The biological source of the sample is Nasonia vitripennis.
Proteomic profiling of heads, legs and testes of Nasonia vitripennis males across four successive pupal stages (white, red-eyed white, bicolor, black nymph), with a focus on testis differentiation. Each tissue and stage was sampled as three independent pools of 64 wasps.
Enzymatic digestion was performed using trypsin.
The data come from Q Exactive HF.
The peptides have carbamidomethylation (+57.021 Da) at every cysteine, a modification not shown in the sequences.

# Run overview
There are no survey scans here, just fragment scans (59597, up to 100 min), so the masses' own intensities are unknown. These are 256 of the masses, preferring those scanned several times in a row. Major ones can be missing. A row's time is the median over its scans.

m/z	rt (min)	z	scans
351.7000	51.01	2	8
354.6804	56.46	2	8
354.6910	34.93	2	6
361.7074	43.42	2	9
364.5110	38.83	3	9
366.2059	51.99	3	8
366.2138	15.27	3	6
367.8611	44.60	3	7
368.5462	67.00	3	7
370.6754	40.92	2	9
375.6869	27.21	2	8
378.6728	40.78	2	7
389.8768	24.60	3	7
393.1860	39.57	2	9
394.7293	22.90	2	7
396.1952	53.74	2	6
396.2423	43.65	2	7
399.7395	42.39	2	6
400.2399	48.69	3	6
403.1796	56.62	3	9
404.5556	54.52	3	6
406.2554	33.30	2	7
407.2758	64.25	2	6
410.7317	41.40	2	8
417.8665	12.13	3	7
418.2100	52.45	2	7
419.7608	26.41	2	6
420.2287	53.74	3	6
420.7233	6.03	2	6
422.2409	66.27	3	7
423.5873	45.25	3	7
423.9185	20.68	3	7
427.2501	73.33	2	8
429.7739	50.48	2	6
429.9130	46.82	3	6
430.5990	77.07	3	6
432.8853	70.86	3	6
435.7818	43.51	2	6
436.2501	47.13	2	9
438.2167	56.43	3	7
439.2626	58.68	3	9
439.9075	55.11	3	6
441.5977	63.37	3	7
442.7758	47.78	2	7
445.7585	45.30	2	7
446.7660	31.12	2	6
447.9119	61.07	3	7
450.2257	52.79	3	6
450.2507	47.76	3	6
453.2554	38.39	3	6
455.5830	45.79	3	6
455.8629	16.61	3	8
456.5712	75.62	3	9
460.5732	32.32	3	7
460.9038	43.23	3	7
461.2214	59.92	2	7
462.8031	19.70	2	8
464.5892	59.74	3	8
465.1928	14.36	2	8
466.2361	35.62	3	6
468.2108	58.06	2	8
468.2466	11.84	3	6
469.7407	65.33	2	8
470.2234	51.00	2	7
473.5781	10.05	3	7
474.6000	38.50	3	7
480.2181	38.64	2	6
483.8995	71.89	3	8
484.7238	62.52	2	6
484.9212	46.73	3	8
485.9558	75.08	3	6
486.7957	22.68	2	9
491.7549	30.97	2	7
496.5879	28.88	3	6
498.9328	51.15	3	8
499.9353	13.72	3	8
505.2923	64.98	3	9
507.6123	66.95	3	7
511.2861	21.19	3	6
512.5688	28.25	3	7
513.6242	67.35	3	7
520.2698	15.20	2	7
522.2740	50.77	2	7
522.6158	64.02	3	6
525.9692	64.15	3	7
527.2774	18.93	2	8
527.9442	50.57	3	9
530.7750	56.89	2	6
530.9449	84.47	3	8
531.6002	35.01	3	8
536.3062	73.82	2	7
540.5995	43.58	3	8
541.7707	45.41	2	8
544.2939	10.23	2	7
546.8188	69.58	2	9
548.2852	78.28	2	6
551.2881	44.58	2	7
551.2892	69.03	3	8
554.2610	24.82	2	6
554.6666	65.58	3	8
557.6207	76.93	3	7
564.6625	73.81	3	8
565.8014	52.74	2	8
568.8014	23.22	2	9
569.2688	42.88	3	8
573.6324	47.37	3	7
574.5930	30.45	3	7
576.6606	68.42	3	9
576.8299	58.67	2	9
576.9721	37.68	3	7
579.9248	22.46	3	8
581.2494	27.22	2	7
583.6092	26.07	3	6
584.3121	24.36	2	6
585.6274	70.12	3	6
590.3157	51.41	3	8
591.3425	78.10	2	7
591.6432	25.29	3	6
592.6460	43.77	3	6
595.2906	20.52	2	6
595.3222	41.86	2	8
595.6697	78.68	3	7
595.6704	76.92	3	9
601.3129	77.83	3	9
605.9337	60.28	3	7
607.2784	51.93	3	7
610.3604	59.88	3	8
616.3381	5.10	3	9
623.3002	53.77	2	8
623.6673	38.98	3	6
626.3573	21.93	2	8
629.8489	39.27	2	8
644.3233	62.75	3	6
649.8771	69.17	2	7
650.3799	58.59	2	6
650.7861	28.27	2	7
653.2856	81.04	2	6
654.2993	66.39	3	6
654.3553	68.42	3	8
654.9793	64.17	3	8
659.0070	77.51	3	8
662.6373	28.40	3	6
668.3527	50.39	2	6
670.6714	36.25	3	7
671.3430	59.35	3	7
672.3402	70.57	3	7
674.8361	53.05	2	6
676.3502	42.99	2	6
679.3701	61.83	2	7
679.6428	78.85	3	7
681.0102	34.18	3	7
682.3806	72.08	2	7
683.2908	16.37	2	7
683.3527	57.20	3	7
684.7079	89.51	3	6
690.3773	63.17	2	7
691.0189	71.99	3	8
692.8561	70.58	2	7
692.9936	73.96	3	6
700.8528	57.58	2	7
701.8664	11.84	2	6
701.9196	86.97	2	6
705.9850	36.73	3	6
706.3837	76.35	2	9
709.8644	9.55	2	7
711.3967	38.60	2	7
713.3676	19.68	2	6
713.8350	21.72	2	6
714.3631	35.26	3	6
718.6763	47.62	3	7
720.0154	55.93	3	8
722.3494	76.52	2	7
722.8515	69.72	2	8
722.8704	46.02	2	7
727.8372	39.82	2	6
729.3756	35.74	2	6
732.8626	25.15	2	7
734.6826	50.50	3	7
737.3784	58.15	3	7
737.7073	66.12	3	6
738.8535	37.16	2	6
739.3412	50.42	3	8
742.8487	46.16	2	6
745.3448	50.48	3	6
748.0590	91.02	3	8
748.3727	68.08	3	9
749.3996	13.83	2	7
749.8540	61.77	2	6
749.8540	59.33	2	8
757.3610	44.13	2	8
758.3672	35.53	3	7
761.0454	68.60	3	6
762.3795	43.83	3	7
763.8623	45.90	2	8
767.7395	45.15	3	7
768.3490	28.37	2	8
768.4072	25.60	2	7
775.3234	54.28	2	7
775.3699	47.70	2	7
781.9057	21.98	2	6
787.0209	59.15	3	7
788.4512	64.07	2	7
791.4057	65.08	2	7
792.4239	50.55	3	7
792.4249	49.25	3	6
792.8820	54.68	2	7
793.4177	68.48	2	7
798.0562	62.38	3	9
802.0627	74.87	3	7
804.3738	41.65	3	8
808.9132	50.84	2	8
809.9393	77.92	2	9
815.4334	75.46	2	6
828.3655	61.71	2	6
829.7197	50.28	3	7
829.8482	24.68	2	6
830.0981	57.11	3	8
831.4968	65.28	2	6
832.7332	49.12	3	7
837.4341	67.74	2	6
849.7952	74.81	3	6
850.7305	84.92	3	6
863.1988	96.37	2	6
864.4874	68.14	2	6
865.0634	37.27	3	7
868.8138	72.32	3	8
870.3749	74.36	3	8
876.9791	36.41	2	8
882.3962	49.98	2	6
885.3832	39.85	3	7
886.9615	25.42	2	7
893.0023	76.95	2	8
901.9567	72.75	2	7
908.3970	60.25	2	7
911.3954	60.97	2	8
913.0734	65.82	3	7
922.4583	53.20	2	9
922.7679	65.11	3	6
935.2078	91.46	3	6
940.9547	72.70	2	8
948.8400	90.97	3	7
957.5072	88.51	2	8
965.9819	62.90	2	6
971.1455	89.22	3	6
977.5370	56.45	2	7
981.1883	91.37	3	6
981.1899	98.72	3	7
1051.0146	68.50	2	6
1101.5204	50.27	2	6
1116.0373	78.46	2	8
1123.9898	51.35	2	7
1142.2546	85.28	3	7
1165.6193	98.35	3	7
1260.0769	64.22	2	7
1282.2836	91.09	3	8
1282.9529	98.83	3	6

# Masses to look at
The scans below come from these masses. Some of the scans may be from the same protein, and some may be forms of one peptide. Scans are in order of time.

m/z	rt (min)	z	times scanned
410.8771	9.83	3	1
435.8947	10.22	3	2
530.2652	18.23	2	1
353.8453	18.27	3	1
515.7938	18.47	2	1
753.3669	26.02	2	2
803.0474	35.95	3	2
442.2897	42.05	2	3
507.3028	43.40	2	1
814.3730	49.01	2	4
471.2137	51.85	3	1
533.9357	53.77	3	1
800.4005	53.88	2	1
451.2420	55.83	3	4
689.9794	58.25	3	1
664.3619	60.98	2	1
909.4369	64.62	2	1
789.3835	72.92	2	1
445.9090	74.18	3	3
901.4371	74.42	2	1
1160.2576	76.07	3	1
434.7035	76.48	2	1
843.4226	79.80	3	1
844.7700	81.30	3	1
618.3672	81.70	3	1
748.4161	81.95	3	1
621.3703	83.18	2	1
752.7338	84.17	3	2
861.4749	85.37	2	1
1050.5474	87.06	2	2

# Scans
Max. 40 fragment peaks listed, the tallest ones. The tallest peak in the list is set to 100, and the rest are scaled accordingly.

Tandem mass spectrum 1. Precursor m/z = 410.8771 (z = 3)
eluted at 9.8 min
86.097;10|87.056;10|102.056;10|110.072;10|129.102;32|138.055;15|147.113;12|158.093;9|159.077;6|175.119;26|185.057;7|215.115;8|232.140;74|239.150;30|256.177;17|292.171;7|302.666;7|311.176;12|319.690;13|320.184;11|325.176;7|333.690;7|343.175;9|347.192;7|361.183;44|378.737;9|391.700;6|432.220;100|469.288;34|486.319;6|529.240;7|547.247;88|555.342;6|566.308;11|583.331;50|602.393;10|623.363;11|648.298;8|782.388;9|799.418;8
Peak labels: {"87.056": "imm. N", "102.056": "imm. E", "158.093": "y1-NH3", "175.119": "y1", "215.115": "y2-NH3", "232.140": "y2", "239.150": "b2-NH3", "256.177": "b2", "292.171": "b5++", "333.690": "b6-H2O++", "343.175": "y3-H2O", "361.183": "y3", "432.220": "y4", "469.288": "b4", "529.240": "y5-H2O", "547.247": "y5", "566.308": "b5-NH3", "583.331": "b5", "648.298": "y6"}
Likeliest peptide: VRVNNTDAEGR
Conf.: high, 99%
Source protein: Cytosol aminopeptidase domain-containing protein (A0A7M7IVJ9)

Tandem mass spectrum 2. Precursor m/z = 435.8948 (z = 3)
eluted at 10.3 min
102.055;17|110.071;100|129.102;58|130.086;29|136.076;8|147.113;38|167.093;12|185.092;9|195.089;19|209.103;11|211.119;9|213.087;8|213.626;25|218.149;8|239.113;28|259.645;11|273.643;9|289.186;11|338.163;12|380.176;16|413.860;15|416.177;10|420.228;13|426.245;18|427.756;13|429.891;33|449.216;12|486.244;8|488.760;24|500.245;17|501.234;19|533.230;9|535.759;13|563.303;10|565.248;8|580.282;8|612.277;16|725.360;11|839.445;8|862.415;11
Peak labels: {"102.055": "a1", "110.071": "imm. H", "129.102": "y1-H2O", "130.086": "y1-NH3", "136.076": "imm. Y", "147.113": "y1", "209.103": "HA internal", "213.087": "b2-H2O", "213.626": "y4++", "218.149": "y2", "273.643": "y5-NH3++", "289.186": "y3", "420.228": "y7++", "426.245": "y4", "429.891": "prec-H2O+++", "449.216": "b4-H2O", "488.760": "y8++", "500.245": "b8-H2O++", "535.759": "b9-H2O++", "563.303": "y5", "580.282": "b10++", "612.277": "b5-H2O", "725.360": "b6-H2O", "839.445": "y7", "862.415": "b7-H2O"}
Likeliest peptide: ETVHYLHHAAK
Conf.: high, 99%
Source protein: Adenylosuccinate synthetase (100116750, A0A7M7G2D9)

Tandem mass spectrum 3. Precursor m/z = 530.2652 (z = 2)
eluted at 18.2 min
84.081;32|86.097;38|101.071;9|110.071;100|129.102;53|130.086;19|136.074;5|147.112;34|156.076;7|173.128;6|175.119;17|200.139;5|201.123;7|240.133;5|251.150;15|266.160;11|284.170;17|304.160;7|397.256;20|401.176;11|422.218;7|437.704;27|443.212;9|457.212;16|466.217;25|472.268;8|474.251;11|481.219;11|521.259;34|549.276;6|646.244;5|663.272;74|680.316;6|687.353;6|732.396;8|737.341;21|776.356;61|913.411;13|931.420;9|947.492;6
Peak labels: {"84.081": "imm. K-NH3", "86.097": "imm. L/I", "110.071": "imm. H", "129.102": "y1-H2O", "130.086": "y1-NH3", "147.112": "y1", "251.150": "LH internal", "266.160": "y2-H2O", "284.170": "y2", "397.256": "y3", "401.176": "b3", "443.212": "y7-H2O++", "457.212": "b7++", "521.259": "prec-H2O++", "646.244": "b5-NH3", "663.272": "b5", "776.356": "b6", "913.411": "b7"}
Likeliest peptide: REDFDLHK
Conf.: high, 99%
Source protein: Cytosol aminopeptidase domain-containing protein (A0A7M7IVJ9)

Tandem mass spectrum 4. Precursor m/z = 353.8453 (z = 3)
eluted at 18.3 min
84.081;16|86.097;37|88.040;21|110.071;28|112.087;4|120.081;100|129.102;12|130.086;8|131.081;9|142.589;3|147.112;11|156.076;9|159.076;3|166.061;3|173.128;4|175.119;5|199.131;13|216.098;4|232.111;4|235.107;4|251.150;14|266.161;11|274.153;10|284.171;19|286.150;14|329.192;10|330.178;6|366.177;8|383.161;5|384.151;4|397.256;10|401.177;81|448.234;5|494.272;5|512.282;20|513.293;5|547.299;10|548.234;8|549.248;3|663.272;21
The same neutral mass as scan 3, in a different charge state and at about the same time. The peaks in common include scan 3's b3, b5, y1, y2 and y3.
Peak labels: {"84.081": "imm. K-NH3", "86.097": "imm. L/I", "88.040": "imm. D", "110.071": "imm. H", "112.087": "imm. R-NH3", "120.081": "imm. F", "129.102": "y1-H2O", "130.086": "y1-NH3", "142.589": "y2++", "147.112": "y1", "199.131": "y3++", "251.150": "LH internal", "266.161": "y2-H2O", "284.171": "y2", "286.150": "b2", "330.178": "y5++", "366.177": "DLH internal", "384.151": "b3-NH3", "397.256": "y3", "401.177": "b3", "494.272": "y4-H2O", "512.282": "y4", "663.272": "b5"}
Likeliest peptide: REDFDLHK
Conf.: high, 99%
Source protein: Cytosol aminopeptidase domain-containing protein (A0A7M7IVJ9)

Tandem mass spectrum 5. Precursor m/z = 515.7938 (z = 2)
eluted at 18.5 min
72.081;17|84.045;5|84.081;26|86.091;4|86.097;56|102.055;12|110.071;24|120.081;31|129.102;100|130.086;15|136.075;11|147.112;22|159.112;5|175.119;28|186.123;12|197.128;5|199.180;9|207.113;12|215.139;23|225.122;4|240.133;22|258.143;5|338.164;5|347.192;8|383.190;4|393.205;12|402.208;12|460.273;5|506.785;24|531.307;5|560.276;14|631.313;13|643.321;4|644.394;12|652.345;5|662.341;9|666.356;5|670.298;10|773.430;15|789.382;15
Peak labels: {"84.045": "imm. E-H2O", "84.081": "imm. K-NH3", "86.097": "imm. L/I", "102.055": "a1", "129.102": "y1-H2O", "130.086": "y1-NH3", "147.112": "y1", "240.133": "b2-H2O", "258.143": "b2", "347.192": "y3", "460.273": "y4", "506.785": "prec-H2O++", "531.307": "y5", "644.394": "y6", "773.430": "y7"}
Likeliest peptide: EKEIAIAEK
Conf.: high, 99%
Source protein: Unconventional myosin-XVIIIa (A0A7M7H9C7)

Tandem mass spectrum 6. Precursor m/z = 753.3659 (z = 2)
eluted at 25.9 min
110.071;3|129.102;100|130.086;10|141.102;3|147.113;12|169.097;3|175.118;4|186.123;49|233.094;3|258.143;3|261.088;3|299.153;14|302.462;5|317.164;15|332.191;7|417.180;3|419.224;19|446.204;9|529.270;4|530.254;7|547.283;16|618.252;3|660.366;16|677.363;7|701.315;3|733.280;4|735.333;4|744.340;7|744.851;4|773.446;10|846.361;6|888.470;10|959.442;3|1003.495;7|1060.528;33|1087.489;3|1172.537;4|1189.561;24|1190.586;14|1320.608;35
Peak labels: {"129.102": "y1-H2O", "130.086": "y1-NH3", "147.113": "y1", "169.097": "b2-NH3", "186.123": "b2", "233.094": "ME-CO internal", "258.143": "y2-NH3", "261.088": "ME internal", "299.153": "b3-H2O", "317.164": "b3", "332.191": "y3", "419.224": "y4", "446.204": "b4", "529.270": "y5-H2O", "530.254": "y5-NH3", "547.283": "y5", "618.252": "b6", "660.366": "y6", "733.280": "b7", "744.851": "prec-NH3++", "773.446": "y7", "846.361": "b8", "888.470": "y8", "959.442": "b9", "1003.495": "y9", "1060.528": "y10", "1087.489": "b10", "1172.537": "y11-NH3", "1189.561": "y11", "1320.608": "y12"}
Likeliest peptide: GKMEGDDIIQSGQK
Conf.: high, 99%
Source protein: Cytosol aminopeptidase domain-containing protein (A0A7M7IVJ9)

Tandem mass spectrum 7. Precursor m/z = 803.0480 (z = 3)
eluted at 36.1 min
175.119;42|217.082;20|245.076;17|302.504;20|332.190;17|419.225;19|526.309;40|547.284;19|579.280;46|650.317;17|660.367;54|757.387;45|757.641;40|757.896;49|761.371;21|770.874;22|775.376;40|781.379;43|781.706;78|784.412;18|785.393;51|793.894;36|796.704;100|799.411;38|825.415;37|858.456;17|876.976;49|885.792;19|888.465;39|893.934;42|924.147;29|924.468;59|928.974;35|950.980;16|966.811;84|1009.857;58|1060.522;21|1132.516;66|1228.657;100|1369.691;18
Peak labels: {"217.082": "a2", "245.076": "b2", "332.190": "y3", "419.225": "y4", "547.284": "y5", "660.367": "y6", "761.371": "y14++", "781.379": "prec-CH4SO+++", "796.704": "prec-H2O+++", "825.415": "y15++", "888.465": "y8", "893.934": "y16++", "1060.522": "y10"}
Likeliest peptide: EDFDLHKGKM[Oxidation]EGDDIIQSGQK with an M+1 precursor
Conf.: high, 99%
Source protein: Cytosol aminopeptidase domain-containing protein (A0A7M7IVJ9)

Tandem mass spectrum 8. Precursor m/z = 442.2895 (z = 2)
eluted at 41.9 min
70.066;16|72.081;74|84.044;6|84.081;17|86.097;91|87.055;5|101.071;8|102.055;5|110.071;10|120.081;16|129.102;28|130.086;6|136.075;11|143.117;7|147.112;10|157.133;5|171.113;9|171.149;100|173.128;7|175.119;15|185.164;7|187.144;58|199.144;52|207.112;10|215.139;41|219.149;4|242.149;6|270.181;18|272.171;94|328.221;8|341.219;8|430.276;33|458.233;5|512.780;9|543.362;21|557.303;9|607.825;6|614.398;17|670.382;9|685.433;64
Peak labels: {"72.081": "imm. V", "86.097": "imm. L/I", "143.117": "VA-CO internal", "171.113": "VA internal", "171.149": "a2", "175.119": "y1", "199.144": "b2", "242.149": "VAA internal", "270.181": "b3", "341.219": "b4", "430.276": "y4", "543.362": "y5", "614.398": "y6", "685.433": "y7"}
Likeliest peptide: VVAAIGVVR
Conf.: high, 99%
Source protein: Cytosol aminopeptidase domain-containing protein (A0A7M7IVJ9)

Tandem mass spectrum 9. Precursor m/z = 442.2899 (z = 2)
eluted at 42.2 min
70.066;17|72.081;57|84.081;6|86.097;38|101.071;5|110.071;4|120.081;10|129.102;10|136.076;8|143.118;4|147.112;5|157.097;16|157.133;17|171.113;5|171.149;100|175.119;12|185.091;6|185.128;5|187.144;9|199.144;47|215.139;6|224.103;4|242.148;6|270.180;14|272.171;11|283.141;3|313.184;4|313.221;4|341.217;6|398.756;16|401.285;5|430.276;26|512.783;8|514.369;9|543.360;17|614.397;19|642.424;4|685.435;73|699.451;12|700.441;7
Same precursor as scan 8 and at about the same time. Shared peaks include that scan's b2, b3, b4, y1, y4, y5, y6 and y7.
Peak labels: {"72.081": "imm. V", "86.097": "imm. L/I", "129.102": "GV-CO internal", "143.118": "VA-CO internal", "157.097": "GV internal", "157.133": "AI-CO internal", "171.113": "VA internal", "171.149": "a2", "175.119": "y1", "185.128": "AI internal", "199.144": "b2", "242.148": "VAA internal", "270.180": "b3", "313.184": "AAIG internal", "313.221": "a4", "341.217": "b4", "430.276": "y4", "543.360": "y5", "614.397": "y6", "685.435": "y7"}
Likeliest peptide: VVAAIGVVR
Conf.: high, 99%
Source protein: Cytosol aminopeptidase domain-containing protein (A0A7M7IVJ9)
Another precursor seems to contribute: SPGQILLR, 2+, precursor 442.27. Ions: b2 185.091, y3 401.285, y4 514.369, y5 642.424, y6 699.451

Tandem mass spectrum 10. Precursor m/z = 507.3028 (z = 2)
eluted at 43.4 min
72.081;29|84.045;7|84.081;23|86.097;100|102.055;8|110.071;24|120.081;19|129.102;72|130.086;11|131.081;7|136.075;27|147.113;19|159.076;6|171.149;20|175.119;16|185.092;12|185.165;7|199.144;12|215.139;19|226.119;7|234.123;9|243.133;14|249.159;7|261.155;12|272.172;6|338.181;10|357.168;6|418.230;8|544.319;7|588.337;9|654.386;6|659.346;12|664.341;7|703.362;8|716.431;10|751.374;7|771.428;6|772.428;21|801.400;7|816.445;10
Peak labels: {"72.081": "imm. V", "84.045": "imm. E-H2O", "84.081": "imm. K-NH3", "86.097": "imm. L/I", "102.055": "imm. E", "129.102": "y1-H2O", "130.086": "y1-NH3", "147.113": "y1", "185.092": "b2", "261.155": "y2", "588.337": "y5", "654.386": "b6", "716.431": "y6"}
Likeliest peptide: [Acetyl]-AALKEVVNK
Conf.: high, 99%
Source protein: 26S proteasome non-ATPase regulatory subunit 8 (100115451, A0A7M7H8U9)

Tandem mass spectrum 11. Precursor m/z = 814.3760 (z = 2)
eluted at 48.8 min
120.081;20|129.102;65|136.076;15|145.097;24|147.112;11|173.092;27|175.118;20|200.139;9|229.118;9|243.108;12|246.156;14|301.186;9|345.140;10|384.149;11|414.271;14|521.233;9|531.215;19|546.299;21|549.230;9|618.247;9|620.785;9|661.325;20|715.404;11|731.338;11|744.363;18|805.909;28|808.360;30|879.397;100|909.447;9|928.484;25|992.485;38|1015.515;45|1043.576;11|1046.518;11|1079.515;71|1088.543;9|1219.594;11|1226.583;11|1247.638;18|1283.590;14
Peak labels: {"120.081": "imm. F", "145.097": "a2", "173.092": "b2", "175.118": "y1", "246.156": "y2", "345.140": "b4", "384.149": "b5-H2O", "521.233": "a6", "531.215": "b6-H2O", "546.299": "y5", "549.230": "b6", "618.247": "b7-H2O", "661.325": "y6", "731.338": "b8-H2O", "744.363": "y7-CH4SO", "808.360": "y7", "879.397": "y8", "928.484": "y9-CH4SO", "992.485": "y9", "1015.515": "y10-CH4SO", "1079.515": "y10", "1226.583": "y11"}
Likeliest peptide: TAGDGFSIAM[Oxidation]DNSVAR
Conf.: high, 99%
Source protein: Cytosol aminopeptidase domain-containing protein (A0A7M7IVJ9)

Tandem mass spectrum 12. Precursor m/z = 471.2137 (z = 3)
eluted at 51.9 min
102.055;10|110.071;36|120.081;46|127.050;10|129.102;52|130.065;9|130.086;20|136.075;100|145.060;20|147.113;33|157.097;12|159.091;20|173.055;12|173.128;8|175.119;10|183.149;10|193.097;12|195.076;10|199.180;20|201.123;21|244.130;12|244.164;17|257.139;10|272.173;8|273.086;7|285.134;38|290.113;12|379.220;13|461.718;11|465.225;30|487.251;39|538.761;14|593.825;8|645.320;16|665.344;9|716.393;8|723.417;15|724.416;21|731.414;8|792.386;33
Peak labels: {"102.055": "imm. E", "110.071": "imm. H", "120.081": "imm. F", "129.102": "y1-H2O", "130.086": "y1-NH3", "136.075": "imm. Y", "145.060": "a2", "147.113": "y1", "173.055": "b2", "244.130": "y4++", "257.139": "FH-CO internal", "285.134": "FH internal", "465.225": "y8++", "487.251": "y4", "538.761": "y9++", "645.320": "y6", "792.386": "y7"}
Likeliest peptide: DGYFHFGTPNEK
Conf.: high, 99%
Source protein: 26S proteasome non-ATPase regulatory subunit 8 (100115451, A0A7M7H8U9)

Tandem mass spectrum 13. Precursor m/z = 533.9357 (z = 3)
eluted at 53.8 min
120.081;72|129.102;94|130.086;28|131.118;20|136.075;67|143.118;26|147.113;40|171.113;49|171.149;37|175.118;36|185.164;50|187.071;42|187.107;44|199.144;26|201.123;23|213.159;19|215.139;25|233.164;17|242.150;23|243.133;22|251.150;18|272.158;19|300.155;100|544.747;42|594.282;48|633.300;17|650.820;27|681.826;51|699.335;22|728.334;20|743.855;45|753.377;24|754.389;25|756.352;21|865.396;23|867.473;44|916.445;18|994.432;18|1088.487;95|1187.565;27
Peak labels: {"120.081": "imm. F", "129.102": "y1-H2O", "130.086": "y1-NH3", "136.075": "imm. Y", "143.118": "a2", "147.113": "y1", "171.113": "b2", "185.164": "LV-CO internal", "187.071": "GE internal", "213.159": "LV internal", "215.139": "EL-CO internal", "243.133": "EL internal", "272.158": "a3", "300.155": "b3", "544.747": "y9++", "594.282": "y10++", "650.820": "y11++", "743.855": "y13++", "753.377": "y6", "916.445": "y7", "1088.487": "y9", "1187.565": "y10"}
Likeliest peptide: IGELVGDYDKFSEK
Conf.: high, 99%
Source protein: Adenylosuccinate synthetase (100116750, A0A7M7G2D9)

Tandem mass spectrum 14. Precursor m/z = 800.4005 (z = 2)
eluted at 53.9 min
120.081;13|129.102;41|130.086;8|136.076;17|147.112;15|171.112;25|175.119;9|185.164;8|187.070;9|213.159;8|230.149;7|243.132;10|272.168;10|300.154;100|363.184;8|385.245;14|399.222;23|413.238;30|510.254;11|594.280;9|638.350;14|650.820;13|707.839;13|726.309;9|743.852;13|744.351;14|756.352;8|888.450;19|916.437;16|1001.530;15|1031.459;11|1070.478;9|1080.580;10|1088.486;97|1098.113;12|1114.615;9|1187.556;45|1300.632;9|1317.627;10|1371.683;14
Same neutral mass as scan 13, in a different charge state and at about the same time. Shared peaks include scan 13's b3, y1, y7, y9, y10, y10++, y11++ and y13++.
Peak labels: {"120.081": "imm. F", "129.102": "y1-H2O", "130.086": "y1-NH3", "136.076": "imm. Y", "147.112": "y1", "171.112": "b2", "185.164": "LV-CO internal", "187.070": "GE internal", "213.159": "LV internal", "243.132": "EL internal", "300.154": "b3", "363.184": "y3", "385.245": "a4", "399.222": "GELV internal", "413.238": "b4", "510.254": "y4", "594.280": "y10++", "638.350": "y5", "650.820": "y11++", "743.852": "y13++", "744.351": "y13++ isotope", "916.437": "y7", "1031.459": "y8", "1070.478": "y9-H2O", "1088.486": "y9", "1187.556": "y10", "1300.632": "y11"}
Likeliest peptide: IGELVGDYDKFSEK
Conf.: high, 99%
Source protein: Adenylosuccinate synthetase (100116750, A0A7M7G2D9)

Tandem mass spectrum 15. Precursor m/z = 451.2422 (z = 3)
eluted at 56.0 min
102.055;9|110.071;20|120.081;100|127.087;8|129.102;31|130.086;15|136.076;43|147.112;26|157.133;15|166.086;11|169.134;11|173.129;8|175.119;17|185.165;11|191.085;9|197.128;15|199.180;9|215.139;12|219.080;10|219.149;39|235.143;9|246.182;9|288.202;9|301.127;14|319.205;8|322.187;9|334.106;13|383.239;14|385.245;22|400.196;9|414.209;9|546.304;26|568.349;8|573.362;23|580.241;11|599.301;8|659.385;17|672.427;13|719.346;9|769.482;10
Peak labels: {"110.071": "imm. H", "120.081": "imm. F", "129.102": "y1-H2O", "130.086": "y1-NH3", "136.076": "imm. Y", "147.112": "y1", "191.085": "M[Oxidation]A-CO internal", "219.080": "M[Oxidation]A internal", "219.149": "a2", "246.182": "y2", "301.127": "YH internal", "334.106": "M[Oxidation]AD internal", "383.239": "y3", "400.196": "YHV internal", "414.209": "LYH internal", "546.304": "y4", "580.241": "b5", "659.385": "y5"}
Likeliest peptide: FVM[Oxidation]ADILYHVK
Conf.: high, 99%
Source protein: Cytosol aminopeptidase domain-containing protein (A0A7M7IVJ9)

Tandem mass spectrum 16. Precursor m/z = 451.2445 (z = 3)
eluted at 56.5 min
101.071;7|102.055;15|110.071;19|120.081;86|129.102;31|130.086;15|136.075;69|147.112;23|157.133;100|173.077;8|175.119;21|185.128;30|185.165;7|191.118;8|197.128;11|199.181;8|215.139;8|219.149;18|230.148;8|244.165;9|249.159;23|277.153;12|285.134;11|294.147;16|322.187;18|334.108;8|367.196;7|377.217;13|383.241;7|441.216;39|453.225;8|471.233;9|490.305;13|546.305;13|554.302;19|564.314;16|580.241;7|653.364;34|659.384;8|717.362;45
Same precursor as scan 15 and at about the same time. Shared peaks include scan 15's b5, y1, y3, y4 and y5.
Peak labels: {"110.071": "imm. H", "120.081": "imm. F", "129.102": "y1-H2O", "130.086": "y1-NH3", "136.075": "imm. Y", "147.112": "y1", "219.149": "a2", "334.108": "M[Oxidation]AD internal", "383.241": "y3", "546.305": "y4", "580.241": "b5", "659.384": "y5"}
Likeliest peptide: FVM[Oxidation]ADILYHVK
Conf.: fairly high, 90%
Source protein: Cytosol aminopeptidase domain-containing protein (A0A7M7IVJ9)

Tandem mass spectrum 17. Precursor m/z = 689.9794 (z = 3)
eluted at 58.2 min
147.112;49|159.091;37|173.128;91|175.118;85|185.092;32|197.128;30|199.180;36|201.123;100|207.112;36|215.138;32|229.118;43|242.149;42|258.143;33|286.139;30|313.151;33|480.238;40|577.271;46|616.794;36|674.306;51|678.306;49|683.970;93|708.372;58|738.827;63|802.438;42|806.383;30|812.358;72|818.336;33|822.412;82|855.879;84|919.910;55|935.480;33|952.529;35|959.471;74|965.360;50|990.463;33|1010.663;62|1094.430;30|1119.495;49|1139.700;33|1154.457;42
Peak labels: {"175.118": "y1", "201.123": "DL-CO internal", "229.118": "DL internal", "242.149": "LQ internal", "480.238": "y7++", "616.794": "y9++", "674.306": "y10++", "683.970": "prec-H2O+++", "708.372": "y5", "738.827": "y11++", "812.358": "y12++", "818.336": "b8-H2O", "822.412": "y6", "855.879": "y13++", "919.910": "y15++", "959.471": "y7", "1119.495": "y8"}
Likeliest peptide: QTGASFEDLCHNYLQER
Conf.: high, 99%
Source protein: Unconventional myosin-XVIIIa (A0A7M7H9C7)

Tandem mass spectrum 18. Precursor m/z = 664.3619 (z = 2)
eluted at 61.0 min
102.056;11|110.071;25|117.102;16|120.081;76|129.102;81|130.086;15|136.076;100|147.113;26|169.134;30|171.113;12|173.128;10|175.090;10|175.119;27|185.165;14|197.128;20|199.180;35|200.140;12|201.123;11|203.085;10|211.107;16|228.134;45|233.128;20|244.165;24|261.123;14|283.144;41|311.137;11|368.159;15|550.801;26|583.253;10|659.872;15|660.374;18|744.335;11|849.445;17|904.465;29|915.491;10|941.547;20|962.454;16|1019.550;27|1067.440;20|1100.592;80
Peak labels: {"102.056": "imm. E", "175.119": "y1", "200.140": "a2", "211.107": "b2-NH3", "228.134": "b2", "550.801": "y10++", "904.465": "y8", "1100.592": "y10"}
Likeliest peptide: VQPVAELSELSR
Conf.: fairly high, 90%
Source protein: Unconventional myosin-XVIIIa (A0A7M7H9C7)

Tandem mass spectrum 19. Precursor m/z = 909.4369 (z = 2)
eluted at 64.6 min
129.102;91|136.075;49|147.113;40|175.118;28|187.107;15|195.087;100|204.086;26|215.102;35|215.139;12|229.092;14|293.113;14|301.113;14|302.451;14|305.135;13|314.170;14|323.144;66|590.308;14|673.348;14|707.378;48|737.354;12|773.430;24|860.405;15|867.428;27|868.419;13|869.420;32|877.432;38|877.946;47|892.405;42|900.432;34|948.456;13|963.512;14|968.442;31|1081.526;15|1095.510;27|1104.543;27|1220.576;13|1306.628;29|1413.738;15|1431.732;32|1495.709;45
Peak labels: {"129.102": "y1-H2O", "147.113": "y1", "195.087": "b2", "305.135": "b3-H2O", "323.144": "b3", "590.308": "y6", "673.348": "y7-CH4SO", "737.354": "y7", "877.432": "prec-CH4SO++", "900.432": "prec-H2O++", "963.512": "y9", "968.442": "b9", "1081.526": "b10", "1431.732": "y14-CH4SO", "1495.709": "y14"}
Likeliest peptide: GHQGPCAFLIM[Oxidation]ASGLDK
Conf.: fairly high, 90%
Source protein: Cytosol aminopeptidase domain-containing protein (A0A7M7IVJ9)

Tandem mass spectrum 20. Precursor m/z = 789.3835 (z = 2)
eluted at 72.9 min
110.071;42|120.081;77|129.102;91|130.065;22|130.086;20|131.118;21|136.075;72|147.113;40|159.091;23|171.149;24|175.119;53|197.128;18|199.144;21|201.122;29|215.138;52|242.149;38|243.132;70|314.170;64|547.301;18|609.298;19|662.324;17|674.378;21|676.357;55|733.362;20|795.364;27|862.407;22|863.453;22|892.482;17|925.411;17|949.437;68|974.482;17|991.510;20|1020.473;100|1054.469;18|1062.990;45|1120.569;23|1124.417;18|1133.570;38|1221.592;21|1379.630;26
Peak labels: {"171.149": "a2", "175.119": "y1", "199.144": "b2", "314.170": "b3", "547.301": "y4", "662.324": "y5", "733.362": "y6", "862.407": "y7", "949.437": "y8", "1020.473": "y9", "1133.570": "y10", "1379.630": "y12"}
Likeliest peptide: VVDMLASEADLVCR
Conf.: high, 99%
Source protein: Adenylosuccinate synthetase (100116750, A0A7M7G2D9)

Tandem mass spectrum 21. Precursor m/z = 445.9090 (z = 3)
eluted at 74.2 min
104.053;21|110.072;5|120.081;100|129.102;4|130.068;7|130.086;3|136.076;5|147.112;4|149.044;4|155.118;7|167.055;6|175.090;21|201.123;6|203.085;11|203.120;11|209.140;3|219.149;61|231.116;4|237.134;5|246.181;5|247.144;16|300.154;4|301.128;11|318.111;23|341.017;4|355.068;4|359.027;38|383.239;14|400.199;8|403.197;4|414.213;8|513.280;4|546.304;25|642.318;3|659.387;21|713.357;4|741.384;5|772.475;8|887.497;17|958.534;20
Against scan 15, the neutral mass is about 16.00 Da lighter. Shared peaks include that scan's y1, y2, y3, y4 and y5.
Peak labels: {"104.053": "imm. M", "110.072": "imm. H", "120.081": "imm. F", "129.102": "y1-H2O", "130.086": "y1-NH3", "136.076": "imm. Y", "147.112": "y1", "175.090": "MA-CO internal", "203.085": "MA internal", "203.120": "VM-CO internal", "209.140": "HV-CO internal", "219.149": "a2", "231.116": "VM internal", "237.134": "HV internal", "246.181": "y2", "247.144": "b2", "300.154": "ADI internal", "301.128": "YH internal", "318.111": "MAD internal", "383.239": "y3", "400.199": "YHV internal", "414.213": "LYH internal", "513.280": "LYHV internal", "546.304": "y4", "659.387": "y5", "772.475": "y6", "887.497": "y7", "958.534": "y8"}
Likeliest peptide: FVMADILYHVK
Conf.: high, 99%
Source protein: Cytosol aminopeptidase domain-containing protein (A0A7M7IVJ9)

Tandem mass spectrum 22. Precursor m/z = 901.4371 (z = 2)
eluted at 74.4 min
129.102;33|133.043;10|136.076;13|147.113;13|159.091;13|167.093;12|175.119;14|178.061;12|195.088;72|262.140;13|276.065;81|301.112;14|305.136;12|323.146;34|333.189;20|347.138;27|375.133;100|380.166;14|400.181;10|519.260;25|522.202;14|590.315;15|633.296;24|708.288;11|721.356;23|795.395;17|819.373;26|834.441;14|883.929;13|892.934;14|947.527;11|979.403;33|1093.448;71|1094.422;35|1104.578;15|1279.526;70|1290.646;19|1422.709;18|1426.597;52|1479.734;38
Relative to scan 19, this peptide measures about 16.00 Da lighter. The peaks in common include scan 19's b2, b3, y1 and y6. Moved by the same mass: scan 19's y7 to 721.356, y9 to 947.527, y14 to 1479.734.
Peak labels: {"129.102": "y1-H2O", "133.043": "imm. C(cam)", "147.113": "y1", "167.093": "a2", "195.088": "b2", "262.140": "y2", "305.136": "b3-H2O", "323.146": "b3", "347.138": "MASG internal", "380.166": "b4", "590.315": "y6", "633.296": "b12-H2O++", "708.288": "b7", "721.356": "y7", "795.395": "y15-H2O++", "834.441": "y8", "892.934": "prec-NH3++", "947.527": "y9", "1422.709": "y13", "1479.734": "y14"}
Likeliest peptide: GHQGPCAFLIMASGLDK
Conf.: high, 99%
Source protein: Cytosol aminopeptidase domain-containing protein (A0A7M7IVJ9)
Another precursor seems to contribute: CDVFWNCWNGEASR, 2+, precursor 900.86. Ions: y1 175.119, b2 276.065, y3 333.189, b3 375.133, b4 522.202, y7 819.373, y8 979.403, y9 1093.448, y10 1279.526, y11 1426.597

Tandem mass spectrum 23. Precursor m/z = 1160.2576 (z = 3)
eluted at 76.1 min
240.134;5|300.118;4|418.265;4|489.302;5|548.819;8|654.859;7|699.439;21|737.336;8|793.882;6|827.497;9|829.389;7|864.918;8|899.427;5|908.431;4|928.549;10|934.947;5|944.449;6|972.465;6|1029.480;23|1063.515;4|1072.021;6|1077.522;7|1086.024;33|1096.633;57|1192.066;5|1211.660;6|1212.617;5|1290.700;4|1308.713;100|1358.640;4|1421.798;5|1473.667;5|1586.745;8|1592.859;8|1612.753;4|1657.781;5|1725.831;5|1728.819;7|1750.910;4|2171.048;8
Peak labels: {"300.118": "b3-H2O", "418.265": "y4", "489.302": "y5", "548.819": "y12++", "654.859": "y14++", "699.439": "y7", "737.336": "b12++", "793.882": "b13++", "827.497": "y9", "829.389": "b14++", "864.918": "b15++", "899.427": "b16-H2O++", "908.431": "b16++", "928.549": "y10", "934.947": "b17-H2O++", "972.465": "b18++", "1029.480": "b19++", "1086.024": "b20++", "1096.633": "y12", "1192.066": "b22++", "1211.660": "y13", "1290.700": "y14-H2O", "1308.713": "y14", "1358.640": "b11", "1421.798": "y15", "1473.667": "b12", "1586.745": "b13", "1592.859": "y17", "1657.781": "b14", "1728.819": "b15", "2171.048": "b20"}
Likeliest peptide: TSEKPLEYCHLDIAASAGNLPDPATGAPIAALSK
Conf.: high, 99%
Source protein: Cytosol aminopeptidase domain-containing protein (A0A7M7IVJ9)

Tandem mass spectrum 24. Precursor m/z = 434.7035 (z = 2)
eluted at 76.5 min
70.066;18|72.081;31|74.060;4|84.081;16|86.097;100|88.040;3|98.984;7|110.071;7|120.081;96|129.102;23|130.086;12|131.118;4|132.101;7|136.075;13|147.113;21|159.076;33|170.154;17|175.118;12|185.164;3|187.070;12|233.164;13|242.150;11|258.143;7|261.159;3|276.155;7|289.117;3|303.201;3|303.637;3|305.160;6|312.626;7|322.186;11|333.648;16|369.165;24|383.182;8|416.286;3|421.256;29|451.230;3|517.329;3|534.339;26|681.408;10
Peak labels: none made
Likeliest peptide: unknown

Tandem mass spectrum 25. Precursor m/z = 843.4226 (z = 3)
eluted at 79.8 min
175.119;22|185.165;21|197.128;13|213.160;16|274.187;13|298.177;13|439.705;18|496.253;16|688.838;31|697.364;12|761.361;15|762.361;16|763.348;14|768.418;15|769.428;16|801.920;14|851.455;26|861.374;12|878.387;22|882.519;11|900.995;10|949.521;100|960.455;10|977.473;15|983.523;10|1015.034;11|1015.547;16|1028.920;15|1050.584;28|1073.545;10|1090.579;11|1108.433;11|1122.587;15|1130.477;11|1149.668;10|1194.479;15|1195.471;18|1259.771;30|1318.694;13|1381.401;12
Peak labels: {"175.119": "y1", "983.523": "y18++", "1318.694": "y12"}
Likeliest peptide: EMAMVSVNPHIFTIATLTGHAMR with an M+1 precursor
Conf.: very low, 25%
Source protein: Cytosol aminopeptidase domain-containing protein (A0A7M7IVJ9), if the peptide is right

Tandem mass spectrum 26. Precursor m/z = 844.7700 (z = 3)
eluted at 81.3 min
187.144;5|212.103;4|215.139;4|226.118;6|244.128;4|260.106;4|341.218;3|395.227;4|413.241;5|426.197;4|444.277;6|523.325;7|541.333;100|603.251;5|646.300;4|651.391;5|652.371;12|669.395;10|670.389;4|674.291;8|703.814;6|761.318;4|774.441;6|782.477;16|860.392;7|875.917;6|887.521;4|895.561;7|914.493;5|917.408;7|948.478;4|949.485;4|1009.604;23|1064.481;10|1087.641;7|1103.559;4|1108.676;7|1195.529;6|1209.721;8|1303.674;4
Peak labels: {"226.118": "b2-H2O", "244.128": "b2", "260.106": "MQ internal", "341.218": "NLL internal", "395.227": "PPTV internal", "444.277": "y4", "523.325": "y5-H2O", "541.333": "y5", "603.251": "b6", "646.300": "a7", "651.391": "y6-H2O", "652.371": "y6-NH3", "669.395": "y6", "674.291": "b7", "703.814": "b14-H2O++", "761.318": "b8", "782.477": "y7", "860.392": "b9", "875.917": "b17++", "895.561": "y8", "917.408": "b10", "1009.604": "y9", "1064.481": "b11", "1108.676": "y10", "1195.529": "b12", "1209.721": "y11"}
Likeliest peptide: DKCGAAASVGFMQTVNLLQPPTVK
Conf.: high, 99%
Source protein: Cytosol aminopeptidase domain-containing protein (A0A7M7IVJ9)

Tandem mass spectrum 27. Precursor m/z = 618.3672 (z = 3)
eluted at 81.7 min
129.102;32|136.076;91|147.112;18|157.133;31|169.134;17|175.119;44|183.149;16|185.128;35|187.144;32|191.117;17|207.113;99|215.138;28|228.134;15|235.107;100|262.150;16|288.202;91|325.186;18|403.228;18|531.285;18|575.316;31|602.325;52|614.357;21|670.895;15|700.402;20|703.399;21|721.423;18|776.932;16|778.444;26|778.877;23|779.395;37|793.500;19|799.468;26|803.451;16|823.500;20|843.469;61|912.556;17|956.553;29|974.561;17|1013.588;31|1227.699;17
Peak labels: {"157.133": "a2", "175.119": "y1", "185.128": "b2", "602.325": "y5", "614.357": "y12++", "670.895": "y13++", "721.423": "y14++", "778.444": "y15++", "843.469": "y8", "956.553": "y9", "1227.699": "y12"}
Likeliest peptide: LAINTLGTLLGALPSKDR
Conf.: high, 99%
Source protein: Integrator complex subunit 2 (A0A7M7GCK4)

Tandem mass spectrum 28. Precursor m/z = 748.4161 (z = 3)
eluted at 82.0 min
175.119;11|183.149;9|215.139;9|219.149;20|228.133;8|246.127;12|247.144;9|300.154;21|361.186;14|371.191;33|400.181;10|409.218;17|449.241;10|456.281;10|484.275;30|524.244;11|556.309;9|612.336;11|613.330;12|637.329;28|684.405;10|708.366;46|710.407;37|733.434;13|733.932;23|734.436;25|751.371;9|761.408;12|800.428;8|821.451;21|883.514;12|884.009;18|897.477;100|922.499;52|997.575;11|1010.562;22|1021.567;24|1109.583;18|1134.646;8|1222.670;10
Peak labels: {"175.119": "y1", "300.154": "AID internal", "400.181": "PSSQ internal", "409.218": "y3", "524.244": "y4", "612.336": "PSSQLV internal", "637.329": "y5", "708.366": "y6", "710.407": "b6", "821.451": "y7", "922.499": "y8", "1021.567": "y9", "1109.583": "b10", "1134.646": "y10", "1222.670": "b11"}
Likeliest peptide: KIEEPIPSSQLVTLAIDYAR
Conf.: high, 99%
Source protein: 26S proteasome non-ATPase regulatory subunit 8 (100115451, A0A7M7H8U9)

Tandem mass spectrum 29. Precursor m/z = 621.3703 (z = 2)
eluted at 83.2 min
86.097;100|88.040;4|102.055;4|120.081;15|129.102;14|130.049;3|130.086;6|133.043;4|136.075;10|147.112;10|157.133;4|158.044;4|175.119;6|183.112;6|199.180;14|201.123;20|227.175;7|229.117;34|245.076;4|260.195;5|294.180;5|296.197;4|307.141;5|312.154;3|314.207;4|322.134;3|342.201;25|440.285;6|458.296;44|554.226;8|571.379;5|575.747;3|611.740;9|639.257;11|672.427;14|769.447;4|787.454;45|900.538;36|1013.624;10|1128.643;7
Peak labels: {"86.097": "imm. L/I", "88.040": "imm. D", "129.102": "y1-H2O", "130.086": "y1-NH3", "147.112": "y1", "199.180": "IL-CO internal", "201.123": "a2", "227.175": "IL internal", "229.117": "b2", "260.195": "y2", "314.207": "a3", "342.201": "b3", "440.285": "y4-H2O", "458.296": "y4", "571.379": "y5", "672.427": "y6", "769.447": "y7-H2O", "787.454": "y7", "900.538": "y8", "1013.624": "y9", "1128.643": "y10"}
Likeliest peptide: LDILDTLPTIK
Conf.: high, 99%
Source protein: Adenylosuccinate synthetase (100116750, A0A7M7G2D9)

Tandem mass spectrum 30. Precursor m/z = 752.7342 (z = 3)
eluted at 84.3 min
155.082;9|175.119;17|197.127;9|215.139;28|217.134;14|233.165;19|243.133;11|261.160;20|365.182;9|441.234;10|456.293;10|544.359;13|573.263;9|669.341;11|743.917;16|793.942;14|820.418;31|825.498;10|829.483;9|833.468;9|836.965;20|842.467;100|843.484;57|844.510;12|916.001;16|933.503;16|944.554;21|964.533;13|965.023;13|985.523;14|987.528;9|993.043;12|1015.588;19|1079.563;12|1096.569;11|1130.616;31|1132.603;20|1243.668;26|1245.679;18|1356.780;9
Peak labels: {"155.082": "GP internal", "175.119": "y1", "215.139": "EL-CO internal", "243.133": "EL internal", "441.234": "PTEL internal", "544.359": "y4", "573.263": "b6", "669.341": "PTELLD internal", "793.942": "y14++", "825.498": "y7-H2O", "833.468": "y15-H2O++", "842.467": "y15++", "916.001": "y16++", "944.554": "y8", "964.533": "y17++", "993.043": "y18++", "1015.588": "y9", "1130.616": "y10", "1356.780": "y12"}
Likeliest peptide: VGDGPFPTELLDATGEILQKR
Conf.: high, 99%
Source protein: Adenylosuccinate synthetase (100116750, A0A7M7G2D9)

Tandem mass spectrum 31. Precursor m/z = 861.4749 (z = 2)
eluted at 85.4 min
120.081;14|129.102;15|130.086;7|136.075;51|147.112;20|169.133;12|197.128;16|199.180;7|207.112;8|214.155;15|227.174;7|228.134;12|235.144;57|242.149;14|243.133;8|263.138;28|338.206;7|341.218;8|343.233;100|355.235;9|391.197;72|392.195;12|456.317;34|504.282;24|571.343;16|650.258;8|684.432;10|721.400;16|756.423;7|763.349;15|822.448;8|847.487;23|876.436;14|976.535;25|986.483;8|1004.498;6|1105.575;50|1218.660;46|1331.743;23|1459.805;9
Peak labels: {"129.102": "y1-H2O", "130.086": "y1-NH3", "136.075": "imm. Y", "147.112": "y1", "169.133": "PV-CO internal", "197.128": "PV internal", "199.180": "LL-CO internal", "214.155": "QL-CO internal", "227.174": "LL internal", "228.134": "VQ internal", "235.144": "a2", "242.149": "QL internal", "243.133": "LE internal", "263.138": "b2", "341.218": "VQL internal", "343.233": "y3", "355.235": "QLL internal", "391.197": "b3", "456.317": "y4", "504.282": "b4", "571.343": "y5", "684.432": "y6", "721.400": "y12-H2O++", "847.487": "y7", "976.535": "y8", "1105.575": "y9", "1218.660": "y10", "1331.743": "y11", "1459.805": "y12"}
Likeliest peptide: YVQLLEEYLDIPVK
Conf.: high, 99%
Source protein: Adenylosuccinate synthetase (100116750, A0A7M7G2D9)

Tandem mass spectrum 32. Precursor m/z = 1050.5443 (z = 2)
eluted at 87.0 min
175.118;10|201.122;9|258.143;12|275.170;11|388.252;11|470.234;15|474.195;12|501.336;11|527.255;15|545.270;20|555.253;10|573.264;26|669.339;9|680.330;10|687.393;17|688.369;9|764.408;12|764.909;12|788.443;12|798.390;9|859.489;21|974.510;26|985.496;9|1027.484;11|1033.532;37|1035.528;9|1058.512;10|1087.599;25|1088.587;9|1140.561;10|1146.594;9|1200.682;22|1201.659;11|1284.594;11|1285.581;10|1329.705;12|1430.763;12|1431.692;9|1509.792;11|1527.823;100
Compared with scan 30, this peptide measures about 156.11 Da lighter. The peaks in common include that scan's b6. Moved by the same mass: scan 30's y4 to 388.252 (y3 here), y8 to 788.443 (y7 here), y9 to 859.489 (y8 here), y10 to 974.510 (y9 here), y12 to 1200.682 (y11 here).
Peak labels: {"258.143": "y2-NH3", "275.170": "y2", "388.252": "y3", "501.336": "y4", "545.270": "a6", "555.253": "b6-H2O", "573.264": "b6", "669.339": "PTELLD internal", "687.393": "y6", "764.408": "y14++", "764.909": "y14++ isotope", "788.443": "y7", "859.489": "y8", "974.510": "y9", "1087.599": "y10", "1200.682": "y11", "1329.705": "y12", "1430.763": "y13", "1509.792": "y14-H2O", "1527.823": "y14"}
Likeliest peptide: VGDGPFPTELLDATGEILQK
Conf.: high, 99%
Source protein: Adenylosuccinate synthetase (100116750, A0A7M7G2D9)

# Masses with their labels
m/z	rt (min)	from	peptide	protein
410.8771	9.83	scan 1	VRVNNTDAEGR	Cytosol aminopeptidase domain-containing protein (A0A7M7IVJ9)
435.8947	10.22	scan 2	ETVHYLHHAAK	Adenylosuccinate synthetase (A0A7M7G2D9)
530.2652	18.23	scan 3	REDFDLHK	Cytosol aminopeptidase domain-containing protein (A0A7M7IVJ9)
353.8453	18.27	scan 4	REDFDLHK	Cytosol aminopeptidase domain-containing protein (A0A7M7IVJ9)
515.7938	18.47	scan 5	EKEIAIAEK	Unconventional myosin-XVIIIa (A0A7M7H9C7)
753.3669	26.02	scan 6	GKMEGDDIIQSGQK	Cytosol aminopeptidase domain-containing protein (A0A7M7IVJ9)
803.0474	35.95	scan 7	EDFDLHKGKM[Oxidation]EGDDIIQSGQK with an M+1 precursor	Cytosol aminopeptidase domain-containing protein (A0A7M7IVJ9)
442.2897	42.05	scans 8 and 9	VVAAIGVVR	Cytosol aminopeptidase domain-containing protein (A0A7M7IVJ9)
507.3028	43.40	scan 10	[Acetyl]-AALKEVVNK	26S proteasome non-ATPase regulatory subunit 8 (A0A7M7H8U9)
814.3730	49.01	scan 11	TAGDGFSIAM[Oxidation]DNSVAR	Cytosol aminopeptidase domain-containing protein (A0A7M7IVJ9)
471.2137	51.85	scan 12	DGYFHFGTPNEK	26S proteasome non-ATPase regulatory subunit 8 (A0A7M7H8U9)
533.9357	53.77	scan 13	IGELVGDYDKFSEK	Adenylosuccinate synthetase (A0A7M7G2D9)
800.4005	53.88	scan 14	IGELVGDYDKFSEK	Adenylosuccinate synthetase (A0A7M7G2D9)
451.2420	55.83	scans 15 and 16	FVM[Oxidation]ADILYHVK	Cytosol aminopeptidase domain-containing protein (A0A7M7IVJ9)
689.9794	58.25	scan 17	QTGASFEDLCHNYLQER	Unconventional myosin-XVIIIa (A0A7M7H9C7)
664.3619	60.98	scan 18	VQPVAELSELSR	Unconventional myosin-XVIIIa (A0A7M7H9C7)
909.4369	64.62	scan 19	GHQGPCAFLIM[Oxidation]ASGLDK	Cytosol aminopeptidase domain-containing protein (A0A7M7IVJ9)
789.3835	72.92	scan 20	VVDMLASEADLVCR	Adenylosuccinate synthetase (A0A7M7G2D9)
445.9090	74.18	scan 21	FVMADILYHVK	Cytosol aminopeptidase domain-containing protein (A0A7M7IVJ9)
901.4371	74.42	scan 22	GHQGPCAFLIMASGLDK	Cytosol aminopeptidase domain-containing protein (A0A7M7IVJ9)
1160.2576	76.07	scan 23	TSEKPLEYCHLDIAASAGNLPDPATGAPIAALSK	Cytosol aminopeptidase domain-containing protein (A0A7M7IVJ9)
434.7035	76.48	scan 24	unlabelled	-
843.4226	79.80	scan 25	EMAMVSVNPHIFTIATLTGHAMR with an M+1 precursor (only a guess)	Cytosol aminopeptidase domain-containing protein (A0A7M7IVJ9), if the peptide is right
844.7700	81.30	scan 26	DKCGAAASVGFMQTVNLLQPPTVK	Cytosol aminopeptidase domain-containing protein (A0A7M7IVJ9)
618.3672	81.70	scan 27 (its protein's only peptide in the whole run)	LAINTLGTLLGALPSKDR	Integrator complex subunit 2 (A0A7M7GCK4) (rests on one peptide)
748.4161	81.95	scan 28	KIEEPIPSSQLVTLAIDYAR	26S proteasome non-ATPase regulatory subunit 8 (A0A7M7H8U9)
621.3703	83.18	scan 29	LDILDTLPTIK	Adenylosuccinate synthetase (A0A7M7G2D9)
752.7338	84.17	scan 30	VGDGPFPTELLDATGEILQKR	Adenylosuccinate synthetase (A0A7M7G2D9)
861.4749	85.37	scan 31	YVQLLEEYLDIPVK	Adenylosuccinate synthetase (A0A7M7G2D9)
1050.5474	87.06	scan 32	VGDGPFPTELLDATGEILQK	Adenylosuccinate synthetase (A0A7M7G2D9)

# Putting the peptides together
- Scans 1, 3, 4, 6, 7, 8, 9, 11, 15, 16, 19, 21, 22, 23 and 26: 10 peptides of Cytosol aminopeptidase domain-containing protein (A0A7M7IVJ9). These scans cover residues 359-391, 413-434, 458-473, 499-520, 528-544 and 548-581 of its 596 residues. Scan 25 may belong here too.
- Scans 2, 13, 14, 20, 29, 30, 31 and 32: 7 peptides of Adenylosuccinate synthetase (100116750, A0A7M7G2D9). These scans cover residues 52-65, 182-195, 234-244, 304-324, 363-373 and 428-441 of its 455 residues.
- Scans 5, 17 and 18: 3 peptides of Unconventional myosin-XVIIIa (A0A7M7H9C7). These scans cover residues 394-405, 903-919 and 1579-1587 of its 2053 residues.
- Scans 10, 12 and 28: 3 peptides of 26S proteasome non-ATPase regulatory subunit 8 (100115451, A0A7M7H8U9). These scans cover residues 2-10 and 228-259 of its 265 residues.